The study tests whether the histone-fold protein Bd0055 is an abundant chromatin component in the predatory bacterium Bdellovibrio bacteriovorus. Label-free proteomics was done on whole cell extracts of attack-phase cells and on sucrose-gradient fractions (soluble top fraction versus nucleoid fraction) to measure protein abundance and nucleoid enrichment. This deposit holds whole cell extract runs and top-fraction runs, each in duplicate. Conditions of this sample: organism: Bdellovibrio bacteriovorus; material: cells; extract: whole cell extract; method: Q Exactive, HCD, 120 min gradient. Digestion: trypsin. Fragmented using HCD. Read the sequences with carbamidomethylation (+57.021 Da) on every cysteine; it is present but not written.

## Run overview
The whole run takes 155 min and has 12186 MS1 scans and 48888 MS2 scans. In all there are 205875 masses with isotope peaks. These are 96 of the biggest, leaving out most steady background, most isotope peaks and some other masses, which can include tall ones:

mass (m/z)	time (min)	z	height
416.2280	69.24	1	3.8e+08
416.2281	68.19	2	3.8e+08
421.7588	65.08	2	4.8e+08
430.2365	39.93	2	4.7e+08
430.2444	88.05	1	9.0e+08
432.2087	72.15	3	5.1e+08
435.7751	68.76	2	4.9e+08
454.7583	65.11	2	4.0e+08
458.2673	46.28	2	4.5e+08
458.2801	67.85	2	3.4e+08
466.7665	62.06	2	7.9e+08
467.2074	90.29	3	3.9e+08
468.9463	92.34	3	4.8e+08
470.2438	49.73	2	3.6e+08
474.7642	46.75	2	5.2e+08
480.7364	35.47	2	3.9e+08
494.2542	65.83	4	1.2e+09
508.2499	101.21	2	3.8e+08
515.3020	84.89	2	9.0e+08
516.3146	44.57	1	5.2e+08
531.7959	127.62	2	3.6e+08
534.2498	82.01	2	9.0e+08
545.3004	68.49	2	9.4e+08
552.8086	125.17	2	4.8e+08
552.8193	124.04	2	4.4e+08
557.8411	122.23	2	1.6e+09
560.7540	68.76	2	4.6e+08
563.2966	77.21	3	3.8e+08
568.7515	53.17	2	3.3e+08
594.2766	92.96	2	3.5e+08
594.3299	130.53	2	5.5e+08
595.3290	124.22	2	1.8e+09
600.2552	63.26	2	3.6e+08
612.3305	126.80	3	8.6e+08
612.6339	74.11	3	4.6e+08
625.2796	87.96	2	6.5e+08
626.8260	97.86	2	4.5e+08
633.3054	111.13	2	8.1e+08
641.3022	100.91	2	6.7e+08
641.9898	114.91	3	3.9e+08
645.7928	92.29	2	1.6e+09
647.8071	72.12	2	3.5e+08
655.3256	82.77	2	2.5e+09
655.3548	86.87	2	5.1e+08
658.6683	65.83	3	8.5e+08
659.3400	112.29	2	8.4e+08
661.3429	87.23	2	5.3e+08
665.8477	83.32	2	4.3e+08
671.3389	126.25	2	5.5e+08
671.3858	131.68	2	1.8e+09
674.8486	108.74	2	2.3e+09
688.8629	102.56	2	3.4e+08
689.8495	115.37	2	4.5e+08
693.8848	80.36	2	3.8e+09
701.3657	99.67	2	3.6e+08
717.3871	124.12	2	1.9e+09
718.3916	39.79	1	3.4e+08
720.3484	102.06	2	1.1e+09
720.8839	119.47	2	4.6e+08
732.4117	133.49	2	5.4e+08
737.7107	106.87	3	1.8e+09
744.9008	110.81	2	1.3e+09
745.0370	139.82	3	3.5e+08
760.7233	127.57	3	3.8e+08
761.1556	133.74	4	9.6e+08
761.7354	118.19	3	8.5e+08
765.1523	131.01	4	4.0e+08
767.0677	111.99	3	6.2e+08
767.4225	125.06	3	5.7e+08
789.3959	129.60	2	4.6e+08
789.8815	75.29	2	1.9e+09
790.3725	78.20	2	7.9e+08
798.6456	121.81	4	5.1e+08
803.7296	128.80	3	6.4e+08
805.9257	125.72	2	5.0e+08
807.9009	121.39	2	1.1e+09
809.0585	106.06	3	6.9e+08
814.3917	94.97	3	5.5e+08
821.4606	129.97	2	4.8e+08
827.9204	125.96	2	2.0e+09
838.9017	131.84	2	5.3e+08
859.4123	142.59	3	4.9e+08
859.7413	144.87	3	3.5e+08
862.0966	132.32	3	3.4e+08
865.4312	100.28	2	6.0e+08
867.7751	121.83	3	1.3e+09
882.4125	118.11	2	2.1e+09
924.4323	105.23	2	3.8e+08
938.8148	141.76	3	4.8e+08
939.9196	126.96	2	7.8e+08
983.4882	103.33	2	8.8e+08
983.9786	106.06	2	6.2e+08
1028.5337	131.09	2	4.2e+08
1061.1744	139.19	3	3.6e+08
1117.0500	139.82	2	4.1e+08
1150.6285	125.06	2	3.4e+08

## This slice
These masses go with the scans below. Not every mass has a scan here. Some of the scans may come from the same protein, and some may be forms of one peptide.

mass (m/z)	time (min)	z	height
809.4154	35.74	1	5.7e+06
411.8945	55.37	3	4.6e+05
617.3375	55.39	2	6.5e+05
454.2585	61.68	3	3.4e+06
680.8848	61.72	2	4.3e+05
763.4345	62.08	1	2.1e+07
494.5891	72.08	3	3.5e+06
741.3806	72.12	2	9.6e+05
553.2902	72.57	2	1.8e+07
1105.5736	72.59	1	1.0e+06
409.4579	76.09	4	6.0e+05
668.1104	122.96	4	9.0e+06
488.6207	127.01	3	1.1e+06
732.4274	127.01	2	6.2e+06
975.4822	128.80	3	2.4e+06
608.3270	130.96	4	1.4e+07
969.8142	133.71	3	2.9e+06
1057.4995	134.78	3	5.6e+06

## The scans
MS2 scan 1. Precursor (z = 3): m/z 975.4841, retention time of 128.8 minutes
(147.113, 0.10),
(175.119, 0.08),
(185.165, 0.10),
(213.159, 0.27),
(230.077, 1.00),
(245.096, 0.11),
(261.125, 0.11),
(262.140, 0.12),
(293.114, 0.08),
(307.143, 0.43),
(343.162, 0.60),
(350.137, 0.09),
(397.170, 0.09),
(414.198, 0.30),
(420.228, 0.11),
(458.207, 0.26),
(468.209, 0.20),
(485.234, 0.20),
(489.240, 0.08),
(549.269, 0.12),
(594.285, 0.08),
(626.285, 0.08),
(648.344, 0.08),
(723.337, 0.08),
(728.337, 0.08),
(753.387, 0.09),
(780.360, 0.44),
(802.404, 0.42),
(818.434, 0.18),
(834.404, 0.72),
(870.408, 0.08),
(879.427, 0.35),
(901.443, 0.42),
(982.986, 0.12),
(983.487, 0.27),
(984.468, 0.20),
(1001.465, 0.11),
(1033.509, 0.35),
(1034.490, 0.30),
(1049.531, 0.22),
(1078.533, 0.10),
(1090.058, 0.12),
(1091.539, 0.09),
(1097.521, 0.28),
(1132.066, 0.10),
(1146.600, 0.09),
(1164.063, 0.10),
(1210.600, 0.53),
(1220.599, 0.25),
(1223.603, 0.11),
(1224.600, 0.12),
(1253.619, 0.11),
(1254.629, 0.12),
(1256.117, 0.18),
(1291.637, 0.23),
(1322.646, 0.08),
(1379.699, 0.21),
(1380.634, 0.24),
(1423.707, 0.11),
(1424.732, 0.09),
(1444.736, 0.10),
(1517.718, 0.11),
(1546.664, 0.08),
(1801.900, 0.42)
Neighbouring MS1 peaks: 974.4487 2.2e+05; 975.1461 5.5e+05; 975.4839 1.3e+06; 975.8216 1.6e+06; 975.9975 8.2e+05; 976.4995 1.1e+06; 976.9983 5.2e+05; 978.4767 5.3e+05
Fragment assignments: 147.11 = y1 +K, 307.14 = y2 +C, 420.23 = y3 +I, 549.27 = y4 +E, 648.34 = y5 +V, 818.43 = y7 +GI, 1223.60 = y10 +FEE, 1322.65 = y11 +V, 1379.70 = y12 +G, 1801.90 = y16, 901.44 = y16^2, 982.99 = y17^2 +Y, 1033.51 = y18^2 +T, 1090.06 = y19^2 +I, 230.08 = b2 +DN, 343.16 = b3 +L, 414.20 = b4 +A, 485.23 = b5 +A, 397.17 = b4-NH3, 468.21 = b5-NH3, 728.34 = b7-NH3, 1380.63 = b25-NH3^2, 185.17 = internal IV-CO, 213.16 = internal IV, 261.13 = internal LM[Oxidation], 983.49 = y17^2+i, 1224.60 = y10+i
Matches:
1. DNLAALM[Oxidation]ITYPSTHGVFEEGIVEICK isolated at M+1 [99%]

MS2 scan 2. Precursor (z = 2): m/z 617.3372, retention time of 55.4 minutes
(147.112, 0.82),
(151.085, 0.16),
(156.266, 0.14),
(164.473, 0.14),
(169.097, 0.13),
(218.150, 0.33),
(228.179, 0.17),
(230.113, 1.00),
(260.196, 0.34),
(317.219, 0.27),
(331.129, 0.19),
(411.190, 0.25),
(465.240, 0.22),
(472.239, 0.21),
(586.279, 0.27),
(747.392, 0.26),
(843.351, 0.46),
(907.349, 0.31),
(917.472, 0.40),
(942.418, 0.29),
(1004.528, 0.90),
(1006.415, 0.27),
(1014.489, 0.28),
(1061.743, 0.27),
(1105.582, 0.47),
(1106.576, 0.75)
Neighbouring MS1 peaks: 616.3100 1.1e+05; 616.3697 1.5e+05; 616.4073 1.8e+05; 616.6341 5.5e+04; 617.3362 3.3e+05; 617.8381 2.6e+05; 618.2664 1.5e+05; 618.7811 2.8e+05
Fragment assignments: 147.11 = y1 +K, 218.15 = y2 +A, 317.22 = y3 +V, 747.39 = y7, 1004.53 = y10 +SGI, 1105.58 = y11 +T, 917.47 = b9
Matches:
1. KTSGIDVTDVAK [99%]

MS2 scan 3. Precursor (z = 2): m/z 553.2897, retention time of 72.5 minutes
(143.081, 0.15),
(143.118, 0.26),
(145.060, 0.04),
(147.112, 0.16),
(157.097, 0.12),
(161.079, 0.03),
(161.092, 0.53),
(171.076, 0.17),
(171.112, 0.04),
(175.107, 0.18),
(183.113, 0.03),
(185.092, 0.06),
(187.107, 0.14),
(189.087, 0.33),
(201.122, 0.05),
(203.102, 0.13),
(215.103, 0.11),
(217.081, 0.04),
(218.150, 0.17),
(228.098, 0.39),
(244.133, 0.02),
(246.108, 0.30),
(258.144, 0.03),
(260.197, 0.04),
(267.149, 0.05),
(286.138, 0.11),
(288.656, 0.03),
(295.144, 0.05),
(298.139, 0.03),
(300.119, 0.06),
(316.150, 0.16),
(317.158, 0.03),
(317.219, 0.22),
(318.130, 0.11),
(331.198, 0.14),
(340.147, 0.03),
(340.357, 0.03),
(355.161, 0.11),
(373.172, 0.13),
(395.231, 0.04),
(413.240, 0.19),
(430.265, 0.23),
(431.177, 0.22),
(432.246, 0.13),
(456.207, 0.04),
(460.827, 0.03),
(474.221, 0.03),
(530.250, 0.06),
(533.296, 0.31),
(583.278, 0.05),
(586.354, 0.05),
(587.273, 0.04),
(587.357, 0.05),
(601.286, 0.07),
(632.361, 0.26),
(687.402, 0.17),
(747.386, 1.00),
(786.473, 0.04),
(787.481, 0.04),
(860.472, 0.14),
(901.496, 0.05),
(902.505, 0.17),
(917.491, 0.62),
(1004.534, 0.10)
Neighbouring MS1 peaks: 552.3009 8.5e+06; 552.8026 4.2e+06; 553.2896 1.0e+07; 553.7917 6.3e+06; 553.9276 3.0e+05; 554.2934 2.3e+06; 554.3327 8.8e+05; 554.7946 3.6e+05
Against scan 2, this peptide measures about 128.10 Da lighter. Shared peaks include that scan's y1, y2, y3, y7 and y10.
Fragment assignments: 147.11 = y1 +K, 218.15 = y2 +A, 317.22 = y3 +V, 432.25 = y4 +D, 533.30 = y5 +T, 267.15 = y5^2, 632.36 = y6 +V, 747.39 = y7 +D, 860.47 = y8 +I, 917.49 = y9 +G, 1004.53 = y10 +S, 189.09 = b2 +TS, 246.11 = b3 +G, 474.22 = b5 +ID, 201.12 = y2-NH3, 258.14 = y5-H2O^2, 171.08 = b2-H2O, 228.10 = b3-H2O, 456.21 = b5-H2O, 161.09 = a2, 143.12 = internal GI-CO, 145.06 = internal SG, 171.11 = internal GI, 187.11 = internal DV-CO, 215.10 = internal DV, 217.08 = internal TD, 286.14 = internal GID, 298.14 = internal DVT-H2O, 316.15 = internal DVT, 373.17 = internal SGID, 431.18 = internal DVTD
Matches:
1. TSGIDVTDVAK [99%]

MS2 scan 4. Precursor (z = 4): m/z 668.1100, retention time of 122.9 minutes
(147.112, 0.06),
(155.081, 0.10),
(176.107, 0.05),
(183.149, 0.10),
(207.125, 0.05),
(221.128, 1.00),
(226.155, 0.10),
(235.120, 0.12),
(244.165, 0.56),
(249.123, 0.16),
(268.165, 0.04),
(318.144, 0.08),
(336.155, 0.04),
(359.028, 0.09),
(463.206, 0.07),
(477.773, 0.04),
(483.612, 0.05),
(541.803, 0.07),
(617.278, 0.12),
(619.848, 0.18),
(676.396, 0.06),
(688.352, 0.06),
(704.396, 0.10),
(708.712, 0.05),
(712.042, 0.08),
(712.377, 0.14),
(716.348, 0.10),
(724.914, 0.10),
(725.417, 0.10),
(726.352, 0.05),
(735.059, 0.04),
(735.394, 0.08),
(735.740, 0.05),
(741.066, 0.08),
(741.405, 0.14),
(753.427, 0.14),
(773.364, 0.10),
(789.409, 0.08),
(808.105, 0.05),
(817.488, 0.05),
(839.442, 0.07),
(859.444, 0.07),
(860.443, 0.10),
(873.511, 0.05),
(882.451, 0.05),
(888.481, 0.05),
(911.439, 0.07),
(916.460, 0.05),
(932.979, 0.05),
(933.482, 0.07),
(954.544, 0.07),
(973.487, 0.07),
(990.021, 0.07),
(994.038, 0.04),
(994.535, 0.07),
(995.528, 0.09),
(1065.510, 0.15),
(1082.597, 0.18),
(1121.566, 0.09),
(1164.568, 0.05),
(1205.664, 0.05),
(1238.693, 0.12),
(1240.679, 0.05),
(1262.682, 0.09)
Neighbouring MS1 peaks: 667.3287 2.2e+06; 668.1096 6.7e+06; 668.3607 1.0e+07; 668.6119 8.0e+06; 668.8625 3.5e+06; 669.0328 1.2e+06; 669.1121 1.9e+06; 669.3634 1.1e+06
Fragment assignments: 147.11 = y1 +K, 244.17 = y2 +P, 704.40 = y6, 817.49 = y7 +L, 954.54 = y8 +H, 477.77 = y8^2, 1082.60 = y10 +GA, 541.80 = y10^2, 1238.69 = y12 +GV, 619.85 = y12^2, 676.40 = y13^2 +I, 724.91 = y14^2 +P, 483.61 = y14^3, 753.43 = y15^2 +G, 994.04 = y22^2, 708.71 = y23^3 +H, 741.07 = y24^3 +P, 249.12 = b2 +TF, 336.16 = b3 +S, 911.44 = b10, 1065.51 = b12 +PG, 1164.57 = b13 +V, 226.16 = y2-H2O, 318.14 = b3-H2O, 221.13 = a2, 155.08 = internal GP, 207.13 = internal PH-CO, 235.12 = internal PH, 268.17 = internal GPI, 463.21 = internal PHGGGG, 725.42 = y14^2+i, 741.41 = y24^3+i, 994.54 = y22^2+i
Matches:
1. TFSIPHGGGGPGVGPIGVGAHLAEFLPK [99%]

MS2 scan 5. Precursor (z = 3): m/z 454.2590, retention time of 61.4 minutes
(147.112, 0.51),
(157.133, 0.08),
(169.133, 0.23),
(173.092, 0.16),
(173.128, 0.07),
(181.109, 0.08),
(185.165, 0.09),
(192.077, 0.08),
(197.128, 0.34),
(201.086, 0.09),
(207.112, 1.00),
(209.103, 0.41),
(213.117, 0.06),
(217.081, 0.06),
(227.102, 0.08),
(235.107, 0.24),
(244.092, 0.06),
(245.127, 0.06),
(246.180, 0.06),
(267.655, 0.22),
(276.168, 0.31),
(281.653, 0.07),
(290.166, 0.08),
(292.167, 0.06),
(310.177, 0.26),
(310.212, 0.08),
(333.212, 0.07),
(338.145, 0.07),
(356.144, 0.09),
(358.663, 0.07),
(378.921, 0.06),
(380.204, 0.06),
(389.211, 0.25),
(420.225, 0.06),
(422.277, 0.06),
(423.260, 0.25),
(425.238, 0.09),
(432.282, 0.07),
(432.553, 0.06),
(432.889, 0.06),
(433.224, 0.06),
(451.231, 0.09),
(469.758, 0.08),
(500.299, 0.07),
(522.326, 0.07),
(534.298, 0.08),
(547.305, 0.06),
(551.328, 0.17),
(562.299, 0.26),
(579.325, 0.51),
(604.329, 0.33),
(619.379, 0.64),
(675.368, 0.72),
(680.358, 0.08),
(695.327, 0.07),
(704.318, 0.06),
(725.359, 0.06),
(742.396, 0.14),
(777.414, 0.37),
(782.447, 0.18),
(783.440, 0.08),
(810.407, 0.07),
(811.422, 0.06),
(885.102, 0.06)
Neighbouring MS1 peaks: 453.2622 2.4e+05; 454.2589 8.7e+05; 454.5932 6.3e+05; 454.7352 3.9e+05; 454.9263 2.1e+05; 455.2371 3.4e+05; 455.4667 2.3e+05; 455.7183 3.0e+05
Fragment assignments: 147.11 = y1 +K, 310.18 = y2 +Y, 423.26 = y3 +L, 522.33 = y4 +V, 619.38 = y5 +P, 782.45 = y6 +Y, 579.33 = b5, 290.17 = b5^2, 742.40 = b6 +Y, 420.23 = b7^2 +P, 469.76 = b8^2 +V, 292.17 = y2-H2O, 425.24 = b4-NH3, 562.30 = b5-NH3, 281.65 = b5-NH3^2, 725.36 = b6-NH3, 551.33 = a5, 310.21 = internal PVL, 338.15 = internal EAH, 451.23 = internal LEAH
Matches:
1. KLEAHYPVLYK [99%]

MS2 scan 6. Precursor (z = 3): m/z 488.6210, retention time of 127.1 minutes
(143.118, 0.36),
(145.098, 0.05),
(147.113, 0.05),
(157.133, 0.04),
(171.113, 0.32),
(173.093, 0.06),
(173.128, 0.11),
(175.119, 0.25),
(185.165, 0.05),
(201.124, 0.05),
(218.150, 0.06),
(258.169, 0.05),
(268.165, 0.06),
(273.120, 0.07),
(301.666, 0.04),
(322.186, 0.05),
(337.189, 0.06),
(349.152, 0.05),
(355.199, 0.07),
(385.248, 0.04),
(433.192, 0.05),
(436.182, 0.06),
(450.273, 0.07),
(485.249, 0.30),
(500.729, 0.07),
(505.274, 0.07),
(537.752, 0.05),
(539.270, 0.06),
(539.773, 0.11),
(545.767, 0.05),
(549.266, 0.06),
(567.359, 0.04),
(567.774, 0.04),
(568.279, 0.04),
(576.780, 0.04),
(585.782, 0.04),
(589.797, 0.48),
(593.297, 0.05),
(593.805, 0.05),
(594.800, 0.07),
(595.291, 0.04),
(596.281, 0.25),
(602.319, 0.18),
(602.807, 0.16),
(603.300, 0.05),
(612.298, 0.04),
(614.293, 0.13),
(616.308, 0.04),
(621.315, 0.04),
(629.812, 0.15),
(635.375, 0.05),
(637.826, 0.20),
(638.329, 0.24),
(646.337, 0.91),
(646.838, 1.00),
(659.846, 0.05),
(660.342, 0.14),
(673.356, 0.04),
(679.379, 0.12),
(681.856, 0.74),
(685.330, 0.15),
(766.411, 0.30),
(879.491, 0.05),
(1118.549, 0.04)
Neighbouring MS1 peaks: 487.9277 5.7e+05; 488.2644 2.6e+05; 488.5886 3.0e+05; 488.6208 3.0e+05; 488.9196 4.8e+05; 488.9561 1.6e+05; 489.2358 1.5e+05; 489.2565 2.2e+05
Fragment assignments: 147.11 = y1 +K, 218.15 = y2 +A, 679.38 = y6, 766.41 = y7 +S, 879.49 = y8 +L, 173.09 = b2 +AT, 385.25 = b4 +LV, 201.12 = y2-NH3, 268.17 = b3-H2O, 567.36 = b6-H2O, 145.10 = a2
Matches:
1. ATLVSILSANYIAK [90%]

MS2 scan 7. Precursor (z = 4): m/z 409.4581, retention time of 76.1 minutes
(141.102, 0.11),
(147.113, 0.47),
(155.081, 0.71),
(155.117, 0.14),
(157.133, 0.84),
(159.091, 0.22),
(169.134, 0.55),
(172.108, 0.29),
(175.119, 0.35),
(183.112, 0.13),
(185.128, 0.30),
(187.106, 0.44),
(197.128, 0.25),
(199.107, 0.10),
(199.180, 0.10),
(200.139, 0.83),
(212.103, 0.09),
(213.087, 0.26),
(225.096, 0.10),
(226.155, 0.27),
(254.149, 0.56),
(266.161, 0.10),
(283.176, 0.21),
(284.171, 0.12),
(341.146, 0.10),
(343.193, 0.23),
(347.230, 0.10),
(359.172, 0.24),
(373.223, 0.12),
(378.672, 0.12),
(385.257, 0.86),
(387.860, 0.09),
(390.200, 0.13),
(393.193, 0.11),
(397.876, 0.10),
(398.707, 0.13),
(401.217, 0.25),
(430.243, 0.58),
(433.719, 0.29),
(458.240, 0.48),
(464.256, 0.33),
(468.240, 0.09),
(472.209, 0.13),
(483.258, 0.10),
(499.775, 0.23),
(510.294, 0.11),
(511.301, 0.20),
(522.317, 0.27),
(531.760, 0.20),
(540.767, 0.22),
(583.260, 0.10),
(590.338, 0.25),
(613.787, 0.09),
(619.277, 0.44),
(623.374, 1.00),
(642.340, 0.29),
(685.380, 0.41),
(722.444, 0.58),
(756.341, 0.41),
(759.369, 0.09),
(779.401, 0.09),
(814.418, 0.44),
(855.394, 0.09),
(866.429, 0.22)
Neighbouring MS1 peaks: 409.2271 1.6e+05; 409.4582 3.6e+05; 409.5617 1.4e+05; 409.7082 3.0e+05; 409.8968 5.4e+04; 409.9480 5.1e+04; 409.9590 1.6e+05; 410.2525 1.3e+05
Fragment assignments: 147.11 = y1 +K, 284.17 = y2 +H, 511.30 = y4 +NL, 642.34 = y5 +M, 779.40 = y6 +H, 390.20 = y6^2, 866.43 = y7 +S, 433.72 = y7^2, 483.26 = y8^2 +V, 540.77 = y9^2 +D, 393.19 = y10^3 +P, 155.08 = b2 +PG, 254.15 = b3 +V, 401.22 = b4 +F, 458.24 = b5 +G, 266.16 = y2-H2O, 531.76 = y9-H2O^2, 226.16 = a3, 373.22 = a4, 430.24 = a5, 359.17 = internal MNL
Matches:
1. PGVFGPDVSHMNLHK [99%]

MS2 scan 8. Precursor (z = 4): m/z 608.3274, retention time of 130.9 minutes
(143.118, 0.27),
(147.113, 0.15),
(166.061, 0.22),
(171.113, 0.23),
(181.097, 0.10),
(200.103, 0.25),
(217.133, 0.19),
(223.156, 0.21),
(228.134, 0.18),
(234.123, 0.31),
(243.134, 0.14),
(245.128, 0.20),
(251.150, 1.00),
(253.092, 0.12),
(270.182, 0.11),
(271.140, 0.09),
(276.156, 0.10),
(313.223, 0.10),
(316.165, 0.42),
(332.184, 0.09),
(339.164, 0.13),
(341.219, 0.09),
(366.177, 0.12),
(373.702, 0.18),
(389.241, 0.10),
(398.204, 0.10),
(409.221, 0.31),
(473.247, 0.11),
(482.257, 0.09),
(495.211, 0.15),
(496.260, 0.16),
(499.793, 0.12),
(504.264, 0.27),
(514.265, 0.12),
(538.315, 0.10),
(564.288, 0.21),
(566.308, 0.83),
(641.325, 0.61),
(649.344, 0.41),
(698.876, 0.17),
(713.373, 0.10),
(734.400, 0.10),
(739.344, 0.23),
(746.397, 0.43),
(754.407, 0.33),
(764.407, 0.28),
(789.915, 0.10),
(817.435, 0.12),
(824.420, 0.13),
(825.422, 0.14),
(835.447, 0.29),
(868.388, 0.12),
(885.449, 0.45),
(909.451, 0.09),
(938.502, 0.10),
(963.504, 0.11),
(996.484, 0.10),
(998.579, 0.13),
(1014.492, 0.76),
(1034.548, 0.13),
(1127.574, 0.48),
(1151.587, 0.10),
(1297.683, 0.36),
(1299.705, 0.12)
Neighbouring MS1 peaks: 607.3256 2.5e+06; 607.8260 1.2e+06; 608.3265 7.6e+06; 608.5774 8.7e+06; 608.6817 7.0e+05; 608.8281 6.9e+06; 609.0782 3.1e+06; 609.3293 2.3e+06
Fragment assignments: 147.11 = y1 +K, 276.16 = y2 +E, 389.24 = y3 +L, 504.26 = y4 +D, 641.33 = y5 +H, 754.41 = y6 +I, 885.45 = y7 +M, 1014.49 = y8 +E, 1127.57 = y9 +I, 564.29 = y9^2, 1297.68 = y11 +GL, 649.34 = y11^2, 698.88 = y12^2 +V, 734.40 = y13^2 +A, 251.15 = b2 +LH, 566.31 = b5 +PFA, 332.18 = b6^2 +P, 764.41 = b7 +T, 835.45 = b8 +A, 963.50 = b9 +Q, 482.26 = b9^2, 1034.55 = b10 +A, 996.48 = y8-H2O, 789.92 = y14-NH3^2, 746.40 = b7-H2O, 373.70 = b7-H2O^2, 817.44 = b8-H2O, 409.22 = b8-H2O^2, 473.25 = b9-H2O^2, 223.16 = a2, 538.32 = a5, 143.12 = internal AV-CO, 171.11 = internal AV, 200.10 = internal AQ, 217.13 = internal PF-CO, 228.13 = internal AVG, 243.13 = internal IE, 245.13 = internal PF, 253.09 = internal HD, 270.18 = internal VGL, 271.14 = internal AQA, 316.17 = internal PFA, 341.22 = internal AVGL, 366.18 = internal IHD, 398.20 = internal PTAQ, 514.27 = internal PFAPT
Matches:
1. LHPFAPTAQAVGLIEMIHDLEK [99%]

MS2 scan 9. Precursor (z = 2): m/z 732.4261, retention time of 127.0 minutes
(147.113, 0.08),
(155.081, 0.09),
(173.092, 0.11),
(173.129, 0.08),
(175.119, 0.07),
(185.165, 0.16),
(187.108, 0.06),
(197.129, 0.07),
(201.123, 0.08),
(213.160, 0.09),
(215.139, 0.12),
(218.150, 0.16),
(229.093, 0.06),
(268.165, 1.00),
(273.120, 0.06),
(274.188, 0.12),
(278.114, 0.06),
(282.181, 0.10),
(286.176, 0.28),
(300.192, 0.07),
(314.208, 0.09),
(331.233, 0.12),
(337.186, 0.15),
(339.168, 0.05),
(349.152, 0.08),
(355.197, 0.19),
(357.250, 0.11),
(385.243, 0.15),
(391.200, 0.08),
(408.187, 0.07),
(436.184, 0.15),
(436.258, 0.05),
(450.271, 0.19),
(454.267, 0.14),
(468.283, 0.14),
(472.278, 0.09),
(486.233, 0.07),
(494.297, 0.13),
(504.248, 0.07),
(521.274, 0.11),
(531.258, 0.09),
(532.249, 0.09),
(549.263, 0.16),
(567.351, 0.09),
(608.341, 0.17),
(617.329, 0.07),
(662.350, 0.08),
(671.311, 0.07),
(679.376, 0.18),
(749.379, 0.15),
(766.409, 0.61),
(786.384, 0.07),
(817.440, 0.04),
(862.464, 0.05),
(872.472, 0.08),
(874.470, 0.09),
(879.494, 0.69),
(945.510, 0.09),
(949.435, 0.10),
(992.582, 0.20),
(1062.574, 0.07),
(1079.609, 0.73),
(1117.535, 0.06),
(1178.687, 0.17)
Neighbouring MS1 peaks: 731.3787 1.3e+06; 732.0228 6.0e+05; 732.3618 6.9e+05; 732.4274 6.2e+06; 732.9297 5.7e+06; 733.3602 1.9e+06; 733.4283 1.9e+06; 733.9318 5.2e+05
Same neutral mass as scan 6, in a different charge state and at about the same time. Recurring here: that scan's b2, b4, y1, y2, y6, y7 and y8.
Fragment assignments: 147.11 = y1 +K, 218.15 = y2 +A, 331.23 = y3 +I, 494.30 = y4 +Y, 608.34 = y5 +N, 679.38 = y6 +A, 766.41 = y7 +S, 879.49 = y8 +L, 992.58 = y9 +I, 1079.61 = y10 +S, 1178.69 = y11 +V, 173.09 = b2 +AT, 286.18 = b3 +L, 385.24 = b4 +V, 472.28 = b5 +S, 201.12 = y2-NH3, 314.21 = y3-NH3, 662.35 = y6-NH3, 749.38 = y7-NH3, 862.46 = y8-NH3, 1062.57 = y10-NH3, 155.08 = b2-H2O, 268.17 = b3-H2O, 454.27 = b5-H2O, 567.35 = b6-H2O, 357.25 = a4, 185.17 = internal LV-CO, 187.11 = internal VS, 197.13 = internal TL-H2O, 213.16 = internal LV, 215.14 = internal TL, 273.12 = internal SAN, 278.11 = internal NY, 282.18 = internal LVS-H2O, 300.19 = internal LVS, 349.15 = internal ANY, 391.20 = internal NYI, 436.18 = internal SANY
Matches:
1. ATLVSILSANYIAK [99%]

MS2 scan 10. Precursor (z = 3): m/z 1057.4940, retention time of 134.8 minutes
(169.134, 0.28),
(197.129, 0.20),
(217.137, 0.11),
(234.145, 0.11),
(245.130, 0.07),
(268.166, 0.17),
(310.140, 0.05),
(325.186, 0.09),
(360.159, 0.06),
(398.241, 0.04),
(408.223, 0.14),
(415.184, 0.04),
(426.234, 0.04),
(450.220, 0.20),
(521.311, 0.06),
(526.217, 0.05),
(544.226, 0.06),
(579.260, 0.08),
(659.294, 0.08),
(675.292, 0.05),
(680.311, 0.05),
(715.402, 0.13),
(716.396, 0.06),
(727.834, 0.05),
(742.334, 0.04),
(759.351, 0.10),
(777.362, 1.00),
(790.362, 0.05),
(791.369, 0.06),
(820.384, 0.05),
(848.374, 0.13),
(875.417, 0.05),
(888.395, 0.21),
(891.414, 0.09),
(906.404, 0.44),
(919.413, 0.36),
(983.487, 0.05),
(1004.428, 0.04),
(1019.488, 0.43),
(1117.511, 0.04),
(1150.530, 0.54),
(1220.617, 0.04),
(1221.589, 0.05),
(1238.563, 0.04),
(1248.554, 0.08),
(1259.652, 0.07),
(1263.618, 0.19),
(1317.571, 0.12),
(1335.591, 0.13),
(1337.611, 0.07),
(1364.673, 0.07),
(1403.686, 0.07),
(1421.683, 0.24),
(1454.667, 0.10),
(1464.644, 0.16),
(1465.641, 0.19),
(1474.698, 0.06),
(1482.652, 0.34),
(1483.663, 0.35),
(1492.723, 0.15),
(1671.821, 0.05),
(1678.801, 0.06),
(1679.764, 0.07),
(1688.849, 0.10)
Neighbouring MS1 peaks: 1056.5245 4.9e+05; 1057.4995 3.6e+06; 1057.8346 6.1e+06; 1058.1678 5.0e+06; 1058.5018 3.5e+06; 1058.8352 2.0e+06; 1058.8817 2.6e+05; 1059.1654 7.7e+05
Fragment assignments: 234.15 = y2 +SK, 450.22 = y4 +SE, 579.26 = y5 +E, 680.31 = y6 +T, 777.36 = y7 +P, 906.40 = y8 +E, 1019.49 = y9 +I, 1150.53 = y10 +M, 1263.62 = y11 +L, 1364.67 = y12 +T, 1421.68 = y13 +G, 1492.72 = y14 +A, 1688.85 = y16 +PV, 245.13 = b2 +LM, 360.16 = b3 +D, 848.37 = b7, 919.41 = b8 +A, 1117.51 = b10 +PT, 1248.55 = b11 +M, 1335.59 = b12 +S, 1482.65 = b13 +F, 790.36 = b14^2 +P, 875.42 = b16^2 +VA, 759.35 = y7-H2O, 888.40 = y8-H2O, 1403.69 = y13-H2O, 1474.70 = y14-H2O, 1671.82 = y16-NH3, 1221.59 = y23-H2O^2, 1454.67 = y27-H2O^2, 1317.57 = b12-H2O, 659.29 = b12-H2O^2, 1464.64 = b13-H2O, 217.14 = a2, 820.38 = a7, 891.41 = a8, 169.13 = internal PV-CO, 197.13 = internal PV, 268.17 = internal PVA, 325.19 = internal PVAG, 415.18 = internal PTES, 426.23 = internal PVAGT, 544.23 = internal PTESE, 1465.64 = b13-H2O+i, 1483.66 = b13+i
Matches:
1. LMDFGFHAPTMSFPVAGTLMIEPTESESK [90%]

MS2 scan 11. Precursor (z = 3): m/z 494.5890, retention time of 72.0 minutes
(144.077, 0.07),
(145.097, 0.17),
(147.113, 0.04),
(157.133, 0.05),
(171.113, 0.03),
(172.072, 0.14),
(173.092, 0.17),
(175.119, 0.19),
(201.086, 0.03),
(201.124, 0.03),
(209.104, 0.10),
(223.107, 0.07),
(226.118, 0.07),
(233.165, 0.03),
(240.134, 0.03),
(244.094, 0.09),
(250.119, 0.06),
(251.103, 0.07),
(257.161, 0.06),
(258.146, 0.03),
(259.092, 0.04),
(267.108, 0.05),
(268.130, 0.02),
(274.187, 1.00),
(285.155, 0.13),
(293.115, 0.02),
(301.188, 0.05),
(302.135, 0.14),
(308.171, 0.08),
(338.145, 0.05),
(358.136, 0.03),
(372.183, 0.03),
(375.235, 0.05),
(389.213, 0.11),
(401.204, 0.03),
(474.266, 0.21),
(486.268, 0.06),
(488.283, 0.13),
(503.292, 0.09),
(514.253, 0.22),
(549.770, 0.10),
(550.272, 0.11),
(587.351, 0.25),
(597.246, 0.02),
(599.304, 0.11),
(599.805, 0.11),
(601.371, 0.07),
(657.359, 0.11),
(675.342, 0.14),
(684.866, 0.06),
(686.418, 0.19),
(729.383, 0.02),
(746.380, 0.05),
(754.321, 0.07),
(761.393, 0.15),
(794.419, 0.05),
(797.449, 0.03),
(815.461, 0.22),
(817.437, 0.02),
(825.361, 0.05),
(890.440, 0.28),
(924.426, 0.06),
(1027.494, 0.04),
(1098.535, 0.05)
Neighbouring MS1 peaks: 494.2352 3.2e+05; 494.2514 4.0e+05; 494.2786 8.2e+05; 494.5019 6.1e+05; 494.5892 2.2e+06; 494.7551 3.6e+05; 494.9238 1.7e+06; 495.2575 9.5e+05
Fragment assignments: 175.12 = y1 +R, 274.19 = y2 +V, 389.21 = y3 +D, 488.28 = y4 +V, 601.37 = y5 +I, 301.19 = y5^2, 761.39 = y6 +C, 890.44 = y7 +E, 1027.49 = y8 +H, 514.25 = y8^2, 1098.54 = y9 +A, 549.77 = y9^2, 599.30 = y10^2 +V, 172.07 = b2 +NG, 285.16 = b3 +L, 372.18 = y3-NH3, 268.13 = b3-NH3, 144.08 = a2, 257.16 = a3, 171.11 = internal GL, 209.10 = internal AH, 267.11 = internal HE, 308.17 = internal VAH, 338.15 = internal AHE, 550.27 = y9^2+i, 599.81 = y10^2+i
Matches:
1. NGLVAHECIVDVR [99%]

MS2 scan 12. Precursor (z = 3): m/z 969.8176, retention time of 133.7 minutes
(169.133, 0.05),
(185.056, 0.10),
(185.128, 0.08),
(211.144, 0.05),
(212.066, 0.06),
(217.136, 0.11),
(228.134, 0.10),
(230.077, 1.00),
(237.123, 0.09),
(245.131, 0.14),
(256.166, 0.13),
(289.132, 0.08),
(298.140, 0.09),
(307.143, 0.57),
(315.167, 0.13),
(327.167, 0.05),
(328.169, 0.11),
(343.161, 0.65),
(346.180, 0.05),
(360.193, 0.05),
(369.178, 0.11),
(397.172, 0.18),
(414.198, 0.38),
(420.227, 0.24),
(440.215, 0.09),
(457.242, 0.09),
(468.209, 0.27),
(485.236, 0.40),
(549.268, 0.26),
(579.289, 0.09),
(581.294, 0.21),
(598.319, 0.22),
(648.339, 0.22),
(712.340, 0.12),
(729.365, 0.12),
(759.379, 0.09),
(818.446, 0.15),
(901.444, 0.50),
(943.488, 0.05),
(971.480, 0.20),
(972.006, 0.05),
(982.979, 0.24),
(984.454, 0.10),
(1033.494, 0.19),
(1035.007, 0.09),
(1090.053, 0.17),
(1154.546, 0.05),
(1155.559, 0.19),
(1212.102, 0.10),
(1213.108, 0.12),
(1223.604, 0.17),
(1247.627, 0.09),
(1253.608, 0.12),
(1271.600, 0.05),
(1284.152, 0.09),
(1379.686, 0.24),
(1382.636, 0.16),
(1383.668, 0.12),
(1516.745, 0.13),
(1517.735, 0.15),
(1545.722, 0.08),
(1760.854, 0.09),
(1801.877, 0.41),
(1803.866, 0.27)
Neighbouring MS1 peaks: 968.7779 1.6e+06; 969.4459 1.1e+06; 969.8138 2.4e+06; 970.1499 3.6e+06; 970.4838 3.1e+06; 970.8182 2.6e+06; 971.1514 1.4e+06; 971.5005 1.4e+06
Fragment assignments: 307.14 = y2 +CK, 420.23 = y3 +I, 549.27 = y4 +E, 648.34 = y5 +V, 818.45 = y7 +GI, 1223.60 = y10 +FEE, 1379.69 = y12 +GV, 1516.75 = y13 +H, 1801.88 = y16 +PST, 901.44 = y16^2, 982.98 = y17^2 +Y, 1033.49 = y18^2 +T, 1155.56 = y20^2 +MI, 1212.10 = y21^2 +L, 1247.63 = y22^2 +A, 230.08 = b2 +DN, 343.16 = b3 +L, 414.20 = b4 +A, 485.24 = b5 +A, 598.32 = b6 +L, 729.37 = b7 +M, 943.49 = b9 +IT, 289.13 = y2-H2O, 212.07 = b2-H2O, 397.17 = b4-NH3, 468.21 = b5-NH3, 581.29 = b6-NH3, 712.34 = b7-NH3, 315.17 = a3, 457.24 = a5, 185.13 = internal LA, 217.14 = internal LM-CO, 228.13 = internal NL, 245.13 = internal LM, 256.17 = internal LAA, 328.17 = internal MIT-H2O, 346.18 = internal MIT, 579.29 = internal PSTHGV
Matches:
1. DNLAALMITYPSTHGVFEEGIVEICK [98%]

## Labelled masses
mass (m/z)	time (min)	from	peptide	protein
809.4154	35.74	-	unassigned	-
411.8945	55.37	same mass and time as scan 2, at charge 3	KTSGIDVTDVAK	gcvP
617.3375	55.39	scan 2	KTSGIDVTDVAK	gcvP
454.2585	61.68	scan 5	KLEAHYPVLYK	gcvP
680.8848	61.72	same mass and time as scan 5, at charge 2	KLEAHYPVLYK	gcvP
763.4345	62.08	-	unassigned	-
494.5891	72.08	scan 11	NGLVAHECIVDVR	gcvP
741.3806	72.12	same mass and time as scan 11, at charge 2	NGLVAHECIVDVR	gcvP
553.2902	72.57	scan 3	TSGIDVTDVAK	gcvP
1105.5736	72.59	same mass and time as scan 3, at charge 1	TSGIDVTDVAK	gcvP
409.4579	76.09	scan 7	PGVFGPDVSHMNLHK	gcvP
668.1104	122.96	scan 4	TFSIPHGGGGPGVGPIGVGAHLAEFLPK	gcvP
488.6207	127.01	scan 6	ATLVSILSANYIAK	gcvP
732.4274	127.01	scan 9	ATLVSILSANYIAK	gcvP
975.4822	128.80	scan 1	DNLAALM[Oxidation]ITYPSTHGVFEEGIVEICK isolated at M+1	gcvP
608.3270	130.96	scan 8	LHPFAPTAQAVGLIEMIHDLEK	gcvP
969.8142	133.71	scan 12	DNLAALMITYPSTHGVFEEGIVEICK	gcvP
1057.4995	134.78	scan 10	LMDFGFHAPTMSFPVAGTLMIEPTESESK	gcvP

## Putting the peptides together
- Scans 1, 2, 3, 4, 5, 6, 7, 8, 9, 10, 11 and 12: 10 peptides of Glycine dehydrogenase (decarboxylating) (gcvP, Q6MPZ6). These scans cover residues 530-551, 641-666, 691-733, 778-802, 805-817, 821-832 and 834-862 of its 958 residues.